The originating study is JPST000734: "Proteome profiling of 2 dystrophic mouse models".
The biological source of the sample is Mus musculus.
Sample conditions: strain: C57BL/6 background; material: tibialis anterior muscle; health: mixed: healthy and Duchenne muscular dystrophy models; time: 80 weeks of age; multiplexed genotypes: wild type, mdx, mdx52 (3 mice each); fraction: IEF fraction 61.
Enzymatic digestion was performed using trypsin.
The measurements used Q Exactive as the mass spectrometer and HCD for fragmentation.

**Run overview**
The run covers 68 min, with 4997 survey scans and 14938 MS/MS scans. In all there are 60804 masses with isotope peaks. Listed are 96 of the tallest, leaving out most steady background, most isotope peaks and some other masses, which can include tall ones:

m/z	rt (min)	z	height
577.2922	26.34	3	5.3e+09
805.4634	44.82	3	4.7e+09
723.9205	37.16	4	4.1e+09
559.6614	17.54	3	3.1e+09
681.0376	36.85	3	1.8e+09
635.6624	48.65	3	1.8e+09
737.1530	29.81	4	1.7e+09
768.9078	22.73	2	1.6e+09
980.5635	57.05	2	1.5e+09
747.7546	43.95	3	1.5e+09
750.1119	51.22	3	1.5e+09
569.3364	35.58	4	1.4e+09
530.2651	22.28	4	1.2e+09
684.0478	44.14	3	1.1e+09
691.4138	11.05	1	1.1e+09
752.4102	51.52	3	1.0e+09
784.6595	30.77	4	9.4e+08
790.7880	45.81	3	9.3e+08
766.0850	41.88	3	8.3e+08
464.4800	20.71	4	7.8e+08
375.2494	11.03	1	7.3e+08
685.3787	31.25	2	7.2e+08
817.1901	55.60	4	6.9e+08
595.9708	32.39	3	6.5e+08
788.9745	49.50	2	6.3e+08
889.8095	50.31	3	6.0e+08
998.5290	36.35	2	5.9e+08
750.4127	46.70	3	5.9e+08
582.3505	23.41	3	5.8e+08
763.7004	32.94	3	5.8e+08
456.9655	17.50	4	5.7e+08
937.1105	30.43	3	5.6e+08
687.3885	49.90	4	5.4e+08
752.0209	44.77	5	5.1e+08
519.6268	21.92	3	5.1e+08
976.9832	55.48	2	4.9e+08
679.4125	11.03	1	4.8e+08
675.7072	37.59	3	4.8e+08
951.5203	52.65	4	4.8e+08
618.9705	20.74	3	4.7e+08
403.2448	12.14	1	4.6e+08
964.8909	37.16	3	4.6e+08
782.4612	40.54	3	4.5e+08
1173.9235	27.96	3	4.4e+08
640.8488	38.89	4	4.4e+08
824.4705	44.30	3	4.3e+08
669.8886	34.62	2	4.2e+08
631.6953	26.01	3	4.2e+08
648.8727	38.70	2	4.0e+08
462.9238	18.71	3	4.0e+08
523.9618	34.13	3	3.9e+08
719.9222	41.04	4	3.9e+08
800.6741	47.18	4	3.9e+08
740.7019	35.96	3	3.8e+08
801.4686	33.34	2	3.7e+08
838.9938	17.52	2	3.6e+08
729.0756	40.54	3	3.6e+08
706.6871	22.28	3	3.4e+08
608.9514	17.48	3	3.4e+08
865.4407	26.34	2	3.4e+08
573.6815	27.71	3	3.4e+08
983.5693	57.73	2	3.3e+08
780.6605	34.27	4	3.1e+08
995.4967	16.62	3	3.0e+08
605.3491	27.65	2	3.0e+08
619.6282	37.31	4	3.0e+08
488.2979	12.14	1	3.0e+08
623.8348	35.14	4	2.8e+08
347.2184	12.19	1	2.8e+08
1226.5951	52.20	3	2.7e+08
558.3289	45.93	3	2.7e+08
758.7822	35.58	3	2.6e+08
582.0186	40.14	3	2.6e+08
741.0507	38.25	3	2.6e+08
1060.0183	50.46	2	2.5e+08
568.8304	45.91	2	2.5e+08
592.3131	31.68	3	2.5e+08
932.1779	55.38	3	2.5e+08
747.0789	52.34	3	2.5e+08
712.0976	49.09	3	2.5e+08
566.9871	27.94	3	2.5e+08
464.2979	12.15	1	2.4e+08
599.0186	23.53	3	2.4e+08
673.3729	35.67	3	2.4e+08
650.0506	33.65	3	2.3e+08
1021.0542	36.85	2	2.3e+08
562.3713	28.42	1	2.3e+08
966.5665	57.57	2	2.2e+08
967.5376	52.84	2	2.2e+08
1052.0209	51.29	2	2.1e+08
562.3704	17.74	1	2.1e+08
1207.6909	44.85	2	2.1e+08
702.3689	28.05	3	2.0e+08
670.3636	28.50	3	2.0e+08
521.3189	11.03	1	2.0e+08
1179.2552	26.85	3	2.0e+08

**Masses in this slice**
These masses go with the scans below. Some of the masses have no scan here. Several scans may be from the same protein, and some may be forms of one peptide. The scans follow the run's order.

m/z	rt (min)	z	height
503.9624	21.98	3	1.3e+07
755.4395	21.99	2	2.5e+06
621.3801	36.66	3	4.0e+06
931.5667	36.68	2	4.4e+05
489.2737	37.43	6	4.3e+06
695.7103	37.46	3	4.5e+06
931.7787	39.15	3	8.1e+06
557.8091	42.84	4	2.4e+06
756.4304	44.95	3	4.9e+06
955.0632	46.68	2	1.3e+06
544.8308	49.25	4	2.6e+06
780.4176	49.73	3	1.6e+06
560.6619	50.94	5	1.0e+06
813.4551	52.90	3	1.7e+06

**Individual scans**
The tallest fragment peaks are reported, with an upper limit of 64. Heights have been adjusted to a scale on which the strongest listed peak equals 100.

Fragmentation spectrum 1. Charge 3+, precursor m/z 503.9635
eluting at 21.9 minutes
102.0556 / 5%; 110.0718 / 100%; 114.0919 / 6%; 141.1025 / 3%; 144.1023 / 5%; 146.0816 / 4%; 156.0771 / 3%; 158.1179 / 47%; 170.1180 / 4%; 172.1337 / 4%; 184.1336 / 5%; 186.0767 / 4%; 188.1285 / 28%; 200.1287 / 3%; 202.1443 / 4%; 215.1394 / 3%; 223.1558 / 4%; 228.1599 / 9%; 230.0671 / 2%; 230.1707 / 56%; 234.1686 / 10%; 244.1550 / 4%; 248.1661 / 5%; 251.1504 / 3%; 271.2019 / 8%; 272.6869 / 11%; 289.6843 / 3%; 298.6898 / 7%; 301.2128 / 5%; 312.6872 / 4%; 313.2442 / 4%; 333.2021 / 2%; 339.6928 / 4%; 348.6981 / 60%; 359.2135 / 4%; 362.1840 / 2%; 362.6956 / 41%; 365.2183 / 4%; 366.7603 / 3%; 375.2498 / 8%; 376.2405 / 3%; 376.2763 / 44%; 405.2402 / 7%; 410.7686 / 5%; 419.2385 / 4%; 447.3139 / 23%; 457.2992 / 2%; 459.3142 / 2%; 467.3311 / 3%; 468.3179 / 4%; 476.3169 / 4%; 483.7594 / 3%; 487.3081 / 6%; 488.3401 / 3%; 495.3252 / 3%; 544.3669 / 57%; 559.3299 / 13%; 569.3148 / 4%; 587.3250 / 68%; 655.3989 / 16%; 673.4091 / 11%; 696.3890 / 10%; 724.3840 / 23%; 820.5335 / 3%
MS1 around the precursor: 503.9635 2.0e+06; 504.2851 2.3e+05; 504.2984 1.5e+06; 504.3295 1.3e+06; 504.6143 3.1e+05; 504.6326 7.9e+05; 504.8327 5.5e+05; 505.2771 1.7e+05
Peptide call: [TMT6plex]-EK[Succinyl]HIEPAK[TMT6plex]
Match probability: 90%
Peak assignments:
imm. E: 102.0556
imm. H: 110.0718
int HI-CO: 223.1558
whole tag: 230.1707
int HI: 251.1504
y3^2: 272.6869
b1: 359.2135
b3^2: 362.6956
y1: 376.2763
b4^2: 419.2385
y2: 447.3139
b5^2: 483.7594
y3: 544.3669
a2: 559.3299
b2-H2O: 569.3148
b2: 587.3250
y4-H2O: 655.3989
y4: 673.4091
a3: 696.3890
b3: 724.3840

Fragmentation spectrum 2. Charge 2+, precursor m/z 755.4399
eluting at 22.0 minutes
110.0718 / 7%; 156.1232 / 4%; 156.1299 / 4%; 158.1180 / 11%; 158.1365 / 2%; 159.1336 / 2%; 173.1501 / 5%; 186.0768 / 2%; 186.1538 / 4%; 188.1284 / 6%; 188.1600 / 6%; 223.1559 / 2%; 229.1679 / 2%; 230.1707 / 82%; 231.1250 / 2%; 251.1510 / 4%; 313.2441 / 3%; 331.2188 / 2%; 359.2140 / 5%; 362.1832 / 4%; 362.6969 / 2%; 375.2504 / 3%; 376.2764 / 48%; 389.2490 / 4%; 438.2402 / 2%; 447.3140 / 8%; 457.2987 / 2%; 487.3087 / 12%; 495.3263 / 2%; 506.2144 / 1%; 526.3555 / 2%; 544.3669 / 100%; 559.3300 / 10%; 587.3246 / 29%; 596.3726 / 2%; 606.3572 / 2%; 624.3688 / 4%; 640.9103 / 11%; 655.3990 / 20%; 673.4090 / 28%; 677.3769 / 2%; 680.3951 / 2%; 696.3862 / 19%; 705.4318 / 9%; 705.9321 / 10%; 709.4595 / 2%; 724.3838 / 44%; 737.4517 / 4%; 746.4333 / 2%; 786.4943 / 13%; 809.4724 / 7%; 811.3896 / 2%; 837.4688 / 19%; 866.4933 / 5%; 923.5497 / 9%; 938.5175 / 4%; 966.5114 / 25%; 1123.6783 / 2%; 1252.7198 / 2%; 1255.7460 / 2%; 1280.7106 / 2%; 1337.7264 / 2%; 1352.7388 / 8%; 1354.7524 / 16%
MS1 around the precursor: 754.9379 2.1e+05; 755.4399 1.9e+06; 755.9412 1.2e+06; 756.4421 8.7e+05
Same neutral mass as scan 1, in a different charge state and at about the same time. Shared peaks include that scan's b1, b2, b3, y1, y2, y3 and y4.
Peptide call: [TMT6plex]-EK[Succinyl]HIEPAK[TMT6plex]
Match probability: 90%
Peak assignments:
imm. H: 110.0718
int HI-CO: 223.1559
whole tag: 230.1707
int HI: 251.1510
a1: 331.2188
b1: 359.2140
y1: 376.2764
y2: 447.3140
y3-H2O: 526.3555
y3: 544.3669
a2: 559.3300
b2: 587.3246
y4-H2O: 655.3990
y4: 673.4090
a3: 696.3862
b3: 724.3838
precursor-H2O^2: 746.4333
y5: 786.4943
a4: 809.4724
b4: 837.4688
y6: 923.5497
a5: 938.5175
b5: 966.5114

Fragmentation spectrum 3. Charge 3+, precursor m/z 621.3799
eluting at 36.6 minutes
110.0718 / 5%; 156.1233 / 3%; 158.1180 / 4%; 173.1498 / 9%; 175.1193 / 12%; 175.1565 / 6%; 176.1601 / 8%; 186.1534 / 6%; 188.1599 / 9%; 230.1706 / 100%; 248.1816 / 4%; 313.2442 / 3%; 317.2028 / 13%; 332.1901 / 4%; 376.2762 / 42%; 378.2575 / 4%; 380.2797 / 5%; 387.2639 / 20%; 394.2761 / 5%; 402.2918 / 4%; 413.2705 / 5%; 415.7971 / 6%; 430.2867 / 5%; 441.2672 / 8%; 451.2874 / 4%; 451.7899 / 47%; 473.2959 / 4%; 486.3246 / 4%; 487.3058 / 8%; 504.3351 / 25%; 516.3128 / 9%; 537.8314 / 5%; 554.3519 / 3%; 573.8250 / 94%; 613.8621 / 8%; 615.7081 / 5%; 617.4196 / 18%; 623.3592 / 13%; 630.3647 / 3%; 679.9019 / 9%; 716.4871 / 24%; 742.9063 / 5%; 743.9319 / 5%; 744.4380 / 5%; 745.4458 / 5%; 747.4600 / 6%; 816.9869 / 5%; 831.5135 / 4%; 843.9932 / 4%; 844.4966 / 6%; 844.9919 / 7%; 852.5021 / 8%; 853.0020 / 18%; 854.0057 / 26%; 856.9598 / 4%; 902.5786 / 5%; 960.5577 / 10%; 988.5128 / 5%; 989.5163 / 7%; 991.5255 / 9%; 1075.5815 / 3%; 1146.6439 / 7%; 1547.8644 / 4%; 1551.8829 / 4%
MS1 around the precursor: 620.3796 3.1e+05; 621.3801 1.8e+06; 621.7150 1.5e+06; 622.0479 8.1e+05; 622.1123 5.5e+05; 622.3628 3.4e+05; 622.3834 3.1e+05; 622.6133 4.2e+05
Peptide call: [TMT6plex]-SLK[TMT6plex]DEDVLQK[TMT6plex]
Match probability: 99%
Peak assignments:
whole tag: 230.1706
b1: 317.2028
y1: 376.2762
b3^2: 394.2761
a2: 402.2918
b2: 430.2867
b4^2: 451.7899
int K[TMT6plex]D: 473.2959
y2-H2O: 486.3246
y2-NH3: 487.3058
y2: 504.3351
b5^2: 516.3128
b6^2: 573.8250
precursor-NH3^3: 615.7081
y3: 617.4196
b7^2: 623.3592
b8^2: 679.9019
y4: 716.4871
b9^2: 743.9319
b9^2 M+1: 744.4380
y5: 831.5135
b4: 902.5786
y6: 960.5577
y7: 1075.5815
b6: 1146.6439

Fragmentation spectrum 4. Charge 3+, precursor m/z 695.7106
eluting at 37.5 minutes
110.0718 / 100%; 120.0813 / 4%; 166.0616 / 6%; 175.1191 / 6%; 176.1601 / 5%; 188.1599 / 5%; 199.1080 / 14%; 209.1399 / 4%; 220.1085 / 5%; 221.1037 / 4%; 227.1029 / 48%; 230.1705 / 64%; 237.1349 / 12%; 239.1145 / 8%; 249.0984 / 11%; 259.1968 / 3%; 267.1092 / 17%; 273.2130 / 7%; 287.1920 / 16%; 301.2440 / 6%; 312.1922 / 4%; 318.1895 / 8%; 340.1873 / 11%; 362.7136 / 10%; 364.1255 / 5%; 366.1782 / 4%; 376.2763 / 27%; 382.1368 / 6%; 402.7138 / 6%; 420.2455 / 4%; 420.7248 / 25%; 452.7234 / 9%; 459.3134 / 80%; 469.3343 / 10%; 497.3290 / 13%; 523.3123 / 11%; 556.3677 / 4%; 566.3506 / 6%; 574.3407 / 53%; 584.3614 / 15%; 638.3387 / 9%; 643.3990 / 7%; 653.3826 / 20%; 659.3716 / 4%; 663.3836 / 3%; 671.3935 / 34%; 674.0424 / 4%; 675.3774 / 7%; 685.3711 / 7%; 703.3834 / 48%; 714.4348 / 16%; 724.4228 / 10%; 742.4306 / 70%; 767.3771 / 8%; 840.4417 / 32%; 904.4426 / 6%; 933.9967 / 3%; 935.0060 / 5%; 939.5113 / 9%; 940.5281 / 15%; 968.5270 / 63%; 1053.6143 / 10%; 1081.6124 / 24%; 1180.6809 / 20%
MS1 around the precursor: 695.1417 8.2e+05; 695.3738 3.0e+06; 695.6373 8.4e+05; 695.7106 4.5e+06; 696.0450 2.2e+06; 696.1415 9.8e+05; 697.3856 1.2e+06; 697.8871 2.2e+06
Peptide call: [TMT6plex]-GPLSSAPEIVHEDM[Oxidation]K[TMT6plex] at M+1
Match probability: 99%
Peak assignments:
imm. H: 110.0718
int PE-CO: 199.1080
int VH-CO: 209.1399
int PE: 227.1029
whole tag: 230.1705
int VH: 237.1349
int HE-CO: 239.1145
int HE-H2O: 249.0984
a1: 259.1968
int HE: 267.1092
b1: 287.1920
int PEI: 340.1873
int HED-H2O: 364.1255
int VHE: 366.1782
y1: 376.2763
int HED: 382.1368
y5-CH4SO^2: 420.7248
y5^2: 452.7234
y2-CH4SO: 459.3134
a3: 469.3343
b3: 497.3290
y2: 523.3123
a4: 556.3677
b4-H2O: 566.3506
y3-CH4SO: 574.3407
b4: 584.3614
y3: 638.3387
a5: 643.3990
b5-H2O: 653.3826
b11^2: 659.3716
b5: 671.3935
precursor-CH4SO^3: 674.0424
y4-CH4SO: 703.3834
a6: 714.4348
b6-H2O: 724.4228
b6: 742.4306
y4: 767.3771
y5-CH4SO: 840.4417
y5: 904.4426
y6-CH4SO: 939.5113
a8: 940.5281
b8: 968.5270
a9: 1053.6143
b9: 1081.6124
b10: 1180.6809

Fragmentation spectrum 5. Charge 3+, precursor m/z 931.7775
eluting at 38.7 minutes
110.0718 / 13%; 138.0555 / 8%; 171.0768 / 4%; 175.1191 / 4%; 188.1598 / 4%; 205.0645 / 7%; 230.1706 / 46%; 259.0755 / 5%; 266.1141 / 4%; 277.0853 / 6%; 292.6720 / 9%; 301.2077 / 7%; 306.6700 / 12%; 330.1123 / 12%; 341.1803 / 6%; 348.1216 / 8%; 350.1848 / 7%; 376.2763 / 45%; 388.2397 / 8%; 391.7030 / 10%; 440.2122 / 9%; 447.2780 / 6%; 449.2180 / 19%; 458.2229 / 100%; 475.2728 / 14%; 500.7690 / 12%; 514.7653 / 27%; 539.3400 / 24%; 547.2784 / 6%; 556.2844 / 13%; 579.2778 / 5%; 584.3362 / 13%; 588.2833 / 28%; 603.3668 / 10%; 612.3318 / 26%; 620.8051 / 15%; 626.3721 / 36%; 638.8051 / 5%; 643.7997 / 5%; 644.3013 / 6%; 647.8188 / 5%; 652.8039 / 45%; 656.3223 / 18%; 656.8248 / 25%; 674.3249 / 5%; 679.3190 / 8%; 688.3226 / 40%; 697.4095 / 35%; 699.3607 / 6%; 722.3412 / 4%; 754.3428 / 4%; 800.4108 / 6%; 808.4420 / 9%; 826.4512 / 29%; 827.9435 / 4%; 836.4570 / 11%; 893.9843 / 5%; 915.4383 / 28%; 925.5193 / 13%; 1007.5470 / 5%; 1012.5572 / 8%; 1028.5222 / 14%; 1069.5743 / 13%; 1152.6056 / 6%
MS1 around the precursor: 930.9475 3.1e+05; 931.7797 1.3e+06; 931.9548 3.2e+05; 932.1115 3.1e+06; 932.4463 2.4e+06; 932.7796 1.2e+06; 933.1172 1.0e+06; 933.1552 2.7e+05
Peptide call: [TMT6plex]-ASSHSTDLM[Oxidation]EAMAM[Oxidation]GSVEASYK[TMT6plex]
Match probability: 70%
Runners-up: [TMT6plex]-ASSHSTDLM[Oxidation]EAM[Oxidation]AMGSVEASYK[TMT6plex] 30%
The peaks do not settle the modification site.
Peak assignments (best match):
imm. H: 110.0718
int M[Oxidation]G: 205.0645
whole tag: 230.1706
int M[Oxidation]E-H2O: 259.0755
int M[Oxidation]E: 277.0853
b1: 301.2077
b4^2: 306.6700
int M[Oxidation]EA-H2O: 330.1123
b5-H2O^2: 341.1803
int M[Oxidation]EA: 348.1216
b5^2: 350.1848
y1: 376.2763
b2: 388.2397
b6-H2O^2: 391.7030
a3: 447.2780
b7-H2O^2: 449.2180
b7^2: 458.2229
b3: 475.2728
b8^2: 514.7653
y2: 539.3400
b9-H2O^2: 579.2778
a4: 584.3362
b9^2: 588.2833
b4: 612.3318
y3: 626.3721
b10-H2O^2: 643.7997
b10-H2O^2 M+1: 644.3013
b10^2: 652.8039
b11-H2O^2: 679.3190
b11^2: 688.3226
y4: 697.4095
b5: 699.3607
b6: 800.4108
y5-H2O: 808.4420
y5: 826.4512
b7: 915.4383
y6: 925.5193
y7: 1012.5572
b8: 1028.5222
y8: 1069.5743
y9-CH4SO: 1152.6056

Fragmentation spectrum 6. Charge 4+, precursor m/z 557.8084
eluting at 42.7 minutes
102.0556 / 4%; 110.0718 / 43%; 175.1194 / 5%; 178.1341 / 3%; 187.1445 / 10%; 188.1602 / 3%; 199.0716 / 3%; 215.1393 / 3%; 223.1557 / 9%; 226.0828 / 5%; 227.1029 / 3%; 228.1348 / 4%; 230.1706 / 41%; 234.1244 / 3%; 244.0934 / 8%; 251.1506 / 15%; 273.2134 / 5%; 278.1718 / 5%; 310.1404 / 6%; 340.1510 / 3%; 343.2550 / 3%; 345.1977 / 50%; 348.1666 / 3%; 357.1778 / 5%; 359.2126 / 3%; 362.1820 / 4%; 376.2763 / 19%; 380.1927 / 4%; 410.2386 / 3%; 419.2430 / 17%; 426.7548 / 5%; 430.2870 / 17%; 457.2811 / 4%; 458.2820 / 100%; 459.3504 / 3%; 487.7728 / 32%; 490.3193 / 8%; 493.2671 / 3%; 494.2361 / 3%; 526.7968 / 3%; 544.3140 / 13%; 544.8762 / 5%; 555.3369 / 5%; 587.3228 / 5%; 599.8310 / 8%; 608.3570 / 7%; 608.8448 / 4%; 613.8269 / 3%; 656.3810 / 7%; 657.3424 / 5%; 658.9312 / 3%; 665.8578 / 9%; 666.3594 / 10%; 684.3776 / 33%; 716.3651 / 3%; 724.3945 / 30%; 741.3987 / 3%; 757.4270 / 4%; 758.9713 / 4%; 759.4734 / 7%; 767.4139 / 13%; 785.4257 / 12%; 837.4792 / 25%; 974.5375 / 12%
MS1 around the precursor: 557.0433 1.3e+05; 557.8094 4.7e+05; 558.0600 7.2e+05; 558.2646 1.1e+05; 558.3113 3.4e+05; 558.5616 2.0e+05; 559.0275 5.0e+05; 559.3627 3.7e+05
Peptide call: [TMT6plex]-DLPETLNELHLD[Dehydrated]HNK[TMT6plex]
Match probability: 90%
Peak assignments:
imm. E: 102.0556
imm. H: 110.0718
int TL-CO: 187.1445
int TL: 215.1393
int LH-CO: 223.1557
int NE-H2O: 226.0828
int PE: 227.1029
int LN: 228.1348
whole tag: 230.1706
int NE: 244.0934
int LH: 251.1506
b1: 345.1977
int HLD[Dehydrated]: 348.1666
int LNE: 357.1778
int ELH-H2O: 362.1820
y1: 376.2763
int ELH: 380.1927
y5-H2O^2: 410.2386
y5^2: 419.2430
a2: 430.2870
b2: 458.2820
y6^2: 487.7728
y2: 490.3193
int NELH: 494.2361
y7^2: 544.3140
b3: 555.3369
y8-H2O^2: 599.8310
a4: 656.3810
y9-NH3^2: 657.3424
y9^2: 665.8578
y9^2 M+1: 666.3594
b4: 684.3776
y4: 724.3945
a5: 757.4270
b5-H2O: 767.4139
b5: 785.4257
y5: 837.4792
y6: 974.5375

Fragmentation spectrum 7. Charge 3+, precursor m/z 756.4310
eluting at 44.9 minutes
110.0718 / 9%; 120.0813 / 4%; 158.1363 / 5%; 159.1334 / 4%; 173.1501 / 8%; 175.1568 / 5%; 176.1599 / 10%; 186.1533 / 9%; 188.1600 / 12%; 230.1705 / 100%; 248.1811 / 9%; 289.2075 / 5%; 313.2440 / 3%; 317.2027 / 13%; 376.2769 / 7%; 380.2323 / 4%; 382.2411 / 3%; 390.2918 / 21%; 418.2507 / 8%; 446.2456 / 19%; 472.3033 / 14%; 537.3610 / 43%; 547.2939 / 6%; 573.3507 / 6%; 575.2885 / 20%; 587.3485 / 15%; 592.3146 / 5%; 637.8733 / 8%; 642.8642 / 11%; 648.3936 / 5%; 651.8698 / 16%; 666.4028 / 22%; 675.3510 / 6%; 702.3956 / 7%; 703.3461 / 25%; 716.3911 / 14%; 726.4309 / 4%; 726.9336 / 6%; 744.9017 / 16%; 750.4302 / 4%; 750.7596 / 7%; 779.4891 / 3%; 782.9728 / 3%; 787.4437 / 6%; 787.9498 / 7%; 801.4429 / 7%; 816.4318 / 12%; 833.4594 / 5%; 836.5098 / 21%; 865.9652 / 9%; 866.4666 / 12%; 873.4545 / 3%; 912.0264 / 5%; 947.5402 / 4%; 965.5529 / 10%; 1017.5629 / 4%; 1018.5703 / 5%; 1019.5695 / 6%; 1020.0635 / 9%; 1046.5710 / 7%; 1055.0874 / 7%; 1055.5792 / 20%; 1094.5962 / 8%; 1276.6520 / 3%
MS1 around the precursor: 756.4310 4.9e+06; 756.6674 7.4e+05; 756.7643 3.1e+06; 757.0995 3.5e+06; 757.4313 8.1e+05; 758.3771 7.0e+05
Peptide call: no confident match

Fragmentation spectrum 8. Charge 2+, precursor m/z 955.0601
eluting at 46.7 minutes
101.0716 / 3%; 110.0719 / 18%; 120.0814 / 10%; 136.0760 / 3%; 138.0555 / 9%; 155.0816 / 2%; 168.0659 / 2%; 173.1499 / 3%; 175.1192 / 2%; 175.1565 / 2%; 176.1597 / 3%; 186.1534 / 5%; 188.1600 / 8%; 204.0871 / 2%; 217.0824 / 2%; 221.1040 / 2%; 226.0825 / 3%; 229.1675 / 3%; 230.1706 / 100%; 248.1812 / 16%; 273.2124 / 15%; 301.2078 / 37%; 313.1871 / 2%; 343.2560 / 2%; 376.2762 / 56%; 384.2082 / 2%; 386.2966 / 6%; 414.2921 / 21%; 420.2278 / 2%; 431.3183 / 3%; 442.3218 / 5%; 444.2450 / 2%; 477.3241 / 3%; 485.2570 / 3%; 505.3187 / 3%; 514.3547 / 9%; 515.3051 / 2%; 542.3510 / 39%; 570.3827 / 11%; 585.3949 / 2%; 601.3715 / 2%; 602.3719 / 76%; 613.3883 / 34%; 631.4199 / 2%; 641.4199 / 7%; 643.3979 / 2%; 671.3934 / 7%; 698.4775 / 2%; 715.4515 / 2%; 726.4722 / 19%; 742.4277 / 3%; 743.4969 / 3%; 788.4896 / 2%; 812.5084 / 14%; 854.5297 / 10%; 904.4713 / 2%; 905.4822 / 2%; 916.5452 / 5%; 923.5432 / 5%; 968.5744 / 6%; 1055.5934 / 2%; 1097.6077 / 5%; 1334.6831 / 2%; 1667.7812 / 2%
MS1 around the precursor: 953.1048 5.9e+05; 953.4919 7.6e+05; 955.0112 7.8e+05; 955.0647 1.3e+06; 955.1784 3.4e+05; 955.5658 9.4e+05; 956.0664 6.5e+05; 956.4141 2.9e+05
Peptide call: [TMT6plex]-ALQALQNEPIPEK[TMT6plex]
Match probability: 99%
Peak assignments:
imm. Q: 101.0716
whole tag: 230.1706
a1: 273.2124
b1: 301.2078
int LQA: 313.1871
y1: 376.2762
a2: 386.2966
b2: 414.2921
y2: 505.3187
a3: 514.3547
b3: 542.3510
a4: 585.3949
y3: 602.3719
b4: 613.3883
a5: 698.4775
y4: 715.4515
b5: 726.4722
y5: 812.5084
b6: 854.5297
y6-H2O: 923.5432
b7: 968.5744
y7: 1055.5934
b8: 1097.6077

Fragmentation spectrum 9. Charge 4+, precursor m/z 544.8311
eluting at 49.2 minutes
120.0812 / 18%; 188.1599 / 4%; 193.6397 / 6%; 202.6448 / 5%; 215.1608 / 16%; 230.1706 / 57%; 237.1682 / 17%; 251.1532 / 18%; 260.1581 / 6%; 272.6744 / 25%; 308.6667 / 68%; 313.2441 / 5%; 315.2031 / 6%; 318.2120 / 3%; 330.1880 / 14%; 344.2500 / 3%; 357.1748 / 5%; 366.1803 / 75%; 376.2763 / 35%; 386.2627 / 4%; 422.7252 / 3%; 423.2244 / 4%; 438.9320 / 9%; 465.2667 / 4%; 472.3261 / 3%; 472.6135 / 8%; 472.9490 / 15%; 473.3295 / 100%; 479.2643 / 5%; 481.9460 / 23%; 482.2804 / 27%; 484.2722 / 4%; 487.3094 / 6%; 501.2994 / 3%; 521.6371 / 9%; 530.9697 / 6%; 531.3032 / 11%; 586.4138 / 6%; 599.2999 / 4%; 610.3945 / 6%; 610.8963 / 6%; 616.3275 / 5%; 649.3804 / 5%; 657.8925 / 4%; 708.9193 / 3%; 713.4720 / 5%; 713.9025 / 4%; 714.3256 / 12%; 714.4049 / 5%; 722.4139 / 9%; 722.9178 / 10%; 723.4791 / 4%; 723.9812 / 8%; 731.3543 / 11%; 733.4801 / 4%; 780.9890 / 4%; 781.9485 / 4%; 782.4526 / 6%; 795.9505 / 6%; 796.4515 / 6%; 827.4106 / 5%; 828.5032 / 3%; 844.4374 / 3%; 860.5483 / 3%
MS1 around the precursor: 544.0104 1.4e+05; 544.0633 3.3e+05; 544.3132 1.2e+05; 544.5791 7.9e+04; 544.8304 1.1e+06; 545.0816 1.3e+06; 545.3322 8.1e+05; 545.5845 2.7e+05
Peptide call: [TMT6plex]-RDDDIIK[TMT6plex]EFLPK[TMT6plex]
Match probability: 99%
Peak assignments:
imm. F: 120.0812
b1^2: 193.6397
whole tag: 230.1706
y2^2: 237.1682
b2^2: 251.1532
b3^2: 308.6667
b4-H2O^2: 357.1748
b4^2: 366.1803
y1: 376.2763
b5^2: 422.7252
b7^3: 438.9320
y2: 473.3295
b6^2: 479.2643
b8^3: 481.9460
b8^3 M+1: 482.2804
b2-NH3: 484.2722
int K[TMT6plex]E: 487.3094
b2: 501.2994
b9^3: 530.9697
b9^3 M+1: 531.3032
y3: 586.4138
b3-NH3: 599.2999
y6^2: 610.3945
y6^2 M+1: 610.8963
b3: 616.3275
b7-NH3^2: 649.3804
b7^2: 657.8925
int IIK[TMT6plex]E: 713.4720
b8-NH3^2: 713.9025
b4-NH3: 714.3256
b8-NH3^2 M+1: 714.4049
b8^2: 722.4139
b8^2 M+1: 722.9178
y8^2: 723.4791
b4: 731.3543
y4: 733.4801
y9^2: 780.9890
b9^2: 795.9505
b9^2 M+1: 796.4515
b5-NH3: 827.4106
b5: 844.4374

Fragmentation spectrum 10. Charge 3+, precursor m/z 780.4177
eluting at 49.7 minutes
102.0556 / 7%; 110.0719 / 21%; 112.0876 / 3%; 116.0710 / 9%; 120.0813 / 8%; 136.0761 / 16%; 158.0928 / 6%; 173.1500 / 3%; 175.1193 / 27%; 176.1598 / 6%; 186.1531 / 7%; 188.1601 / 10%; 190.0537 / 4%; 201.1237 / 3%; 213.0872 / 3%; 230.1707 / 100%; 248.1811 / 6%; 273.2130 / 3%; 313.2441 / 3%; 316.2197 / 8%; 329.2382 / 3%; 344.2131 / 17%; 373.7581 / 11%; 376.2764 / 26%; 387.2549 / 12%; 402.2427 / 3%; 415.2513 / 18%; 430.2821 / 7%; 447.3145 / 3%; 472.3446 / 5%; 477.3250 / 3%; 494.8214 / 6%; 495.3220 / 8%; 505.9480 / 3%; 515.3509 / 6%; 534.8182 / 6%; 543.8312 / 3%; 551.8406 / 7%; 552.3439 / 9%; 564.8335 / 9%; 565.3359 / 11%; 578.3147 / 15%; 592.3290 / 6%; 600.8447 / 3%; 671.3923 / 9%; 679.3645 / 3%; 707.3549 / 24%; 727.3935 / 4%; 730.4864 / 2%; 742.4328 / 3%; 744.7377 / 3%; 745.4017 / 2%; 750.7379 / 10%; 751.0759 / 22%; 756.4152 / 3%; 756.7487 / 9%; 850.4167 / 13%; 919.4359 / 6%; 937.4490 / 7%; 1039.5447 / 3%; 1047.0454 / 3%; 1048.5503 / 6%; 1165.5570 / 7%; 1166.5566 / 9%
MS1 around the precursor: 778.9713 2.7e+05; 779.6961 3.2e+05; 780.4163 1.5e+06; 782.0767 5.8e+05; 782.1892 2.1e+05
Peptide call: no confident match

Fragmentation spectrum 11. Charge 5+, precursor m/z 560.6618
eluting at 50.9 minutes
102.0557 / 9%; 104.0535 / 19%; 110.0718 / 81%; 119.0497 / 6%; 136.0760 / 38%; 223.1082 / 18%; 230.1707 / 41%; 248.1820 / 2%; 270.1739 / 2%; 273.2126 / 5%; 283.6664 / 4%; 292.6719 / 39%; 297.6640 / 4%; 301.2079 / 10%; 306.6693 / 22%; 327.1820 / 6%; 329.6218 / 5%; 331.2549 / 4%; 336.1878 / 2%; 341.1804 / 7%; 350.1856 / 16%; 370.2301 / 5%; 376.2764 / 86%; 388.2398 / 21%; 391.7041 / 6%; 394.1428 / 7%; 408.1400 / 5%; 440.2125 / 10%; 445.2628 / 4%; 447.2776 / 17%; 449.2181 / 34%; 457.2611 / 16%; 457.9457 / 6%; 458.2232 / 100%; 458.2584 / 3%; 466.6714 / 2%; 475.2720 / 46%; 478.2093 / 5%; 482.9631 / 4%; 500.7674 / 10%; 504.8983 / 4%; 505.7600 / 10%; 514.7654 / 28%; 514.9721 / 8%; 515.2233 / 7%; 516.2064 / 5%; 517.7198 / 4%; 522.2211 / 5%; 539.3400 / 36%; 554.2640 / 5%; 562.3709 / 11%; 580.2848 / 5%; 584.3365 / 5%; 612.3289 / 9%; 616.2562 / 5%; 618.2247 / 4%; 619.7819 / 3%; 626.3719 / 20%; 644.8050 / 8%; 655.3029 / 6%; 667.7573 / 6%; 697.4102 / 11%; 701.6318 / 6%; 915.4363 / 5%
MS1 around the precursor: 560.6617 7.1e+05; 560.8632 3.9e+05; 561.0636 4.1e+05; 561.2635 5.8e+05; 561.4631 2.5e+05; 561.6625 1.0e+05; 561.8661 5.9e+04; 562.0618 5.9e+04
Peptide call: [TMT6plex]-ASSHSTDLMEAMAMGSVEASYK[TMT6plex] plus a calcium ion in place of two protons (+37.947 Da), site not determined
Match probability: 90%
Peak assignments:
imm. E: 102.0557
imm. M: 104.0535
imm. H: 110.0718
imm. Y: 136.0760
whole tag: 230.1707
y2^2: 270.1739
a1: 273.2126
b4-H2O^2: 297.6640
b1: 301.2079
b4^2: 306.6693
b5-H2O^2: 341.1804
b5^2: 350.1856
b2-H2O: 370.2301
y1: 376.2764
b2: 388.2398
b6-H2O^2: 391.7041
a3: 447.2776
b7-H2O^2: 449.2181
b3-H2O: 457.2611
b7^2: 458.2232
b3: 475.2720
b8-H2O^2: 505.7600
b8^2: 514.7654
y2: 539.3400
y8^2: 554.2640
b9^2: 580.2848
a4: 584.3365
b4: 612.3289
y9^2: 619.7819
y3: 626.3719
b10^2: 644.8050
y10^2: 655.3029
y4: 697.4102
b7: 915.4363

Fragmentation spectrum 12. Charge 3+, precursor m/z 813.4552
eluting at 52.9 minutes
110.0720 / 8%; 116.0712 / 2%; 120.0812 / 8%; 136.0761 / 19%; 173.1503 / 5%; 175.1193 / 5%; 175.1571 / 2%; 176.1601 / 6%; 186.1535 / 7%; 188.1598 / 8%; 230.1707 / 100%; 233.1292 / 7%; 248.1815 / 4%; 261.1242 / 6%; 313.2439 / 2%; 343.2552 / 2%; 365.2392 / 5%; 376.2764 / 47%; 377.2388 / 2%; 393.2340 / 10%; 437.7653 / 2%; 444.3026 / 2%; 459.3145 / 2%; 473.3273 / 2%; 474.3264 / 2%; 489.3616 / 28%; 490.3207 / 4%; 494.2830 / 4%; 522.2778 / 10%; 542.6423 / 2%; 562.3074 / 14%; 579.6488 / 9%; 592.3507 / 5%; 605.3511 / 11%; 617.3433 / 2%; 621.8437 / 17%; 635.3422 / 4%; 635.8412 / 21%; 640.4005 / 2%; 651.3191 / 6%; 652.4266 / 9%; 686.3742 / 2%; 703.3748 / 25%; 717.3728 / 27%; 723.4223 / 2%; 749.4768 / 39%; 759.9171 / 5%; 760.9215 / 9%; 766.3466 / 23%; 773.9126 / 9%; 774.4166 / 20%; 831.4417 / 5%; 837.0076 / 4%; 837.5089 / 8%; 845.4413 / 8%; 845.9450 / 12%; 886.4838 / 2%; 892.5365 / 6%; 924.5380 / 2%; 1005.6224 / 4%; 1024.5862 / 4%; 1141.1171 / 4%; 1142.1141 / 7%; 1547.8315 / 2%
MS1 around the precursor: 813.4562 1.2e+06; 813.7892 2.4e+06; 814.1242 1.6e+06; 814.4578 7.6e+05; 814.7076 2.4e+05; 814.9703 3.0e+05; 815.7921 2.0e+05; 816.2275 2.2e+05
Peptide call: [TMT6plex]-YEEDK[TMT6plex]FYLE[Methyl]PYLK[TMT6plex]
Match probability: 90%
Peak assignments:
imm. F: 120.0812
imm. Y: 136.0761
whole tag: 230.1707
int PY-CO: 233.1292
int PY: 261.1242
a1: 365.2392
y1: 376.2764
b1: 393.2340
y5-H2O^2: 437.7653
y2: 489.3616
a2: 494.2830
b2: 522.2778
b5^2: 562.3074
b6^2: 635.8412
b3: 651.3191
y3: 652.4266
b7^2: 717.3728
y4: 749.4768
b4: 766.3466
b8^2: 773.9126
y9^2: 837.0076
y9^2 M+1: 837.5089
b9^2: 845.4413
b9^2 M+1: 845.9450
y5: 892.5365
y6: 1005.6224

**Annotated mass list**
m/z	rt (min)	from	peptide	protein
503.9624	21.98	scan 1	[TMT6plex]-EK[Succinyl]HIEPAK[TMT6plex]	Trdn
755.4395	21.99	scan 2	[TMT6plex]-EK[Succinyl]HIEPAK[TMT6plex]	Trdn
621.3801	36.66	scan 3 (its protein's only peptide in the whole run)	[TMT6plex]-SLK[TMT6plex]DEDVLQK[TMT6plex]	Tecr (rests on one peptide)
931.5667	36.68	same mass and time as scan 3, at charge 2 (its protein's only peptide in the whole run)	[TMT6plex]-SLK[TMT6plex]DEDVLQK[TMT6plex]	Tecr (rests on one peptide)
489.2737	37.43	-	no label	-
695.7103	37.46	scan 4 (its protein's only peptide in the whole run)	[TMT6plex]-GPLSSAPEIVHEDM[Oxidation]K[TMT6plex] at M+1	Cdk16 (rests on one peptide)
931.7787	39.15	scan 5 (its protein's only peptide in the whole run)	[TMT6plex]-ASSHSTDLM[Oxidation]EAMAM[Oxidation]GSVEASYK[TMT6plex] (site uncertain)	Pkm (rests on one peptide)
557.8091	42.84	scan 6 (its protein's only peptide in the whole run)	[TMT6plex]-DLPETLNELHLD[Dehydrated]HNK[TMT6plex]	Bgn (rests on one peptide)
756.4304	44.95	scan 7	no label	-
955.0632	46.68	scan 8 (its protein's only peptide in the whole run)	[TMT6plex]-ALQALQNEPIPEK[TMT6plex]	Stau2 (rests on one peptide)
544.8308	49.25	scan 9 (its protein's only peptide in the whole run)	[TMT6plex]-RDDDIIK[TMT6plex]EFLPK[TMT6plex]	Ldah (rests on one peptide)
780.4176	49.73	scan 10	no label	-
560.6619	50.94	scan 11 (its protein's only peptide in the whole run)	[TMT6plex]-ASSHSTDLMEAMAMGSVEASYK[TMT6plex] with a calcium ion in place of two protons (+37.947 Da); the site is not settled	Pkm (rests on one peptide)
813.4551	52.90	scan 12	[TMT6plex]-YEEDK[TMT6plex]FYLE[Methyl]PYLK[TMT6plex]	Uqcrb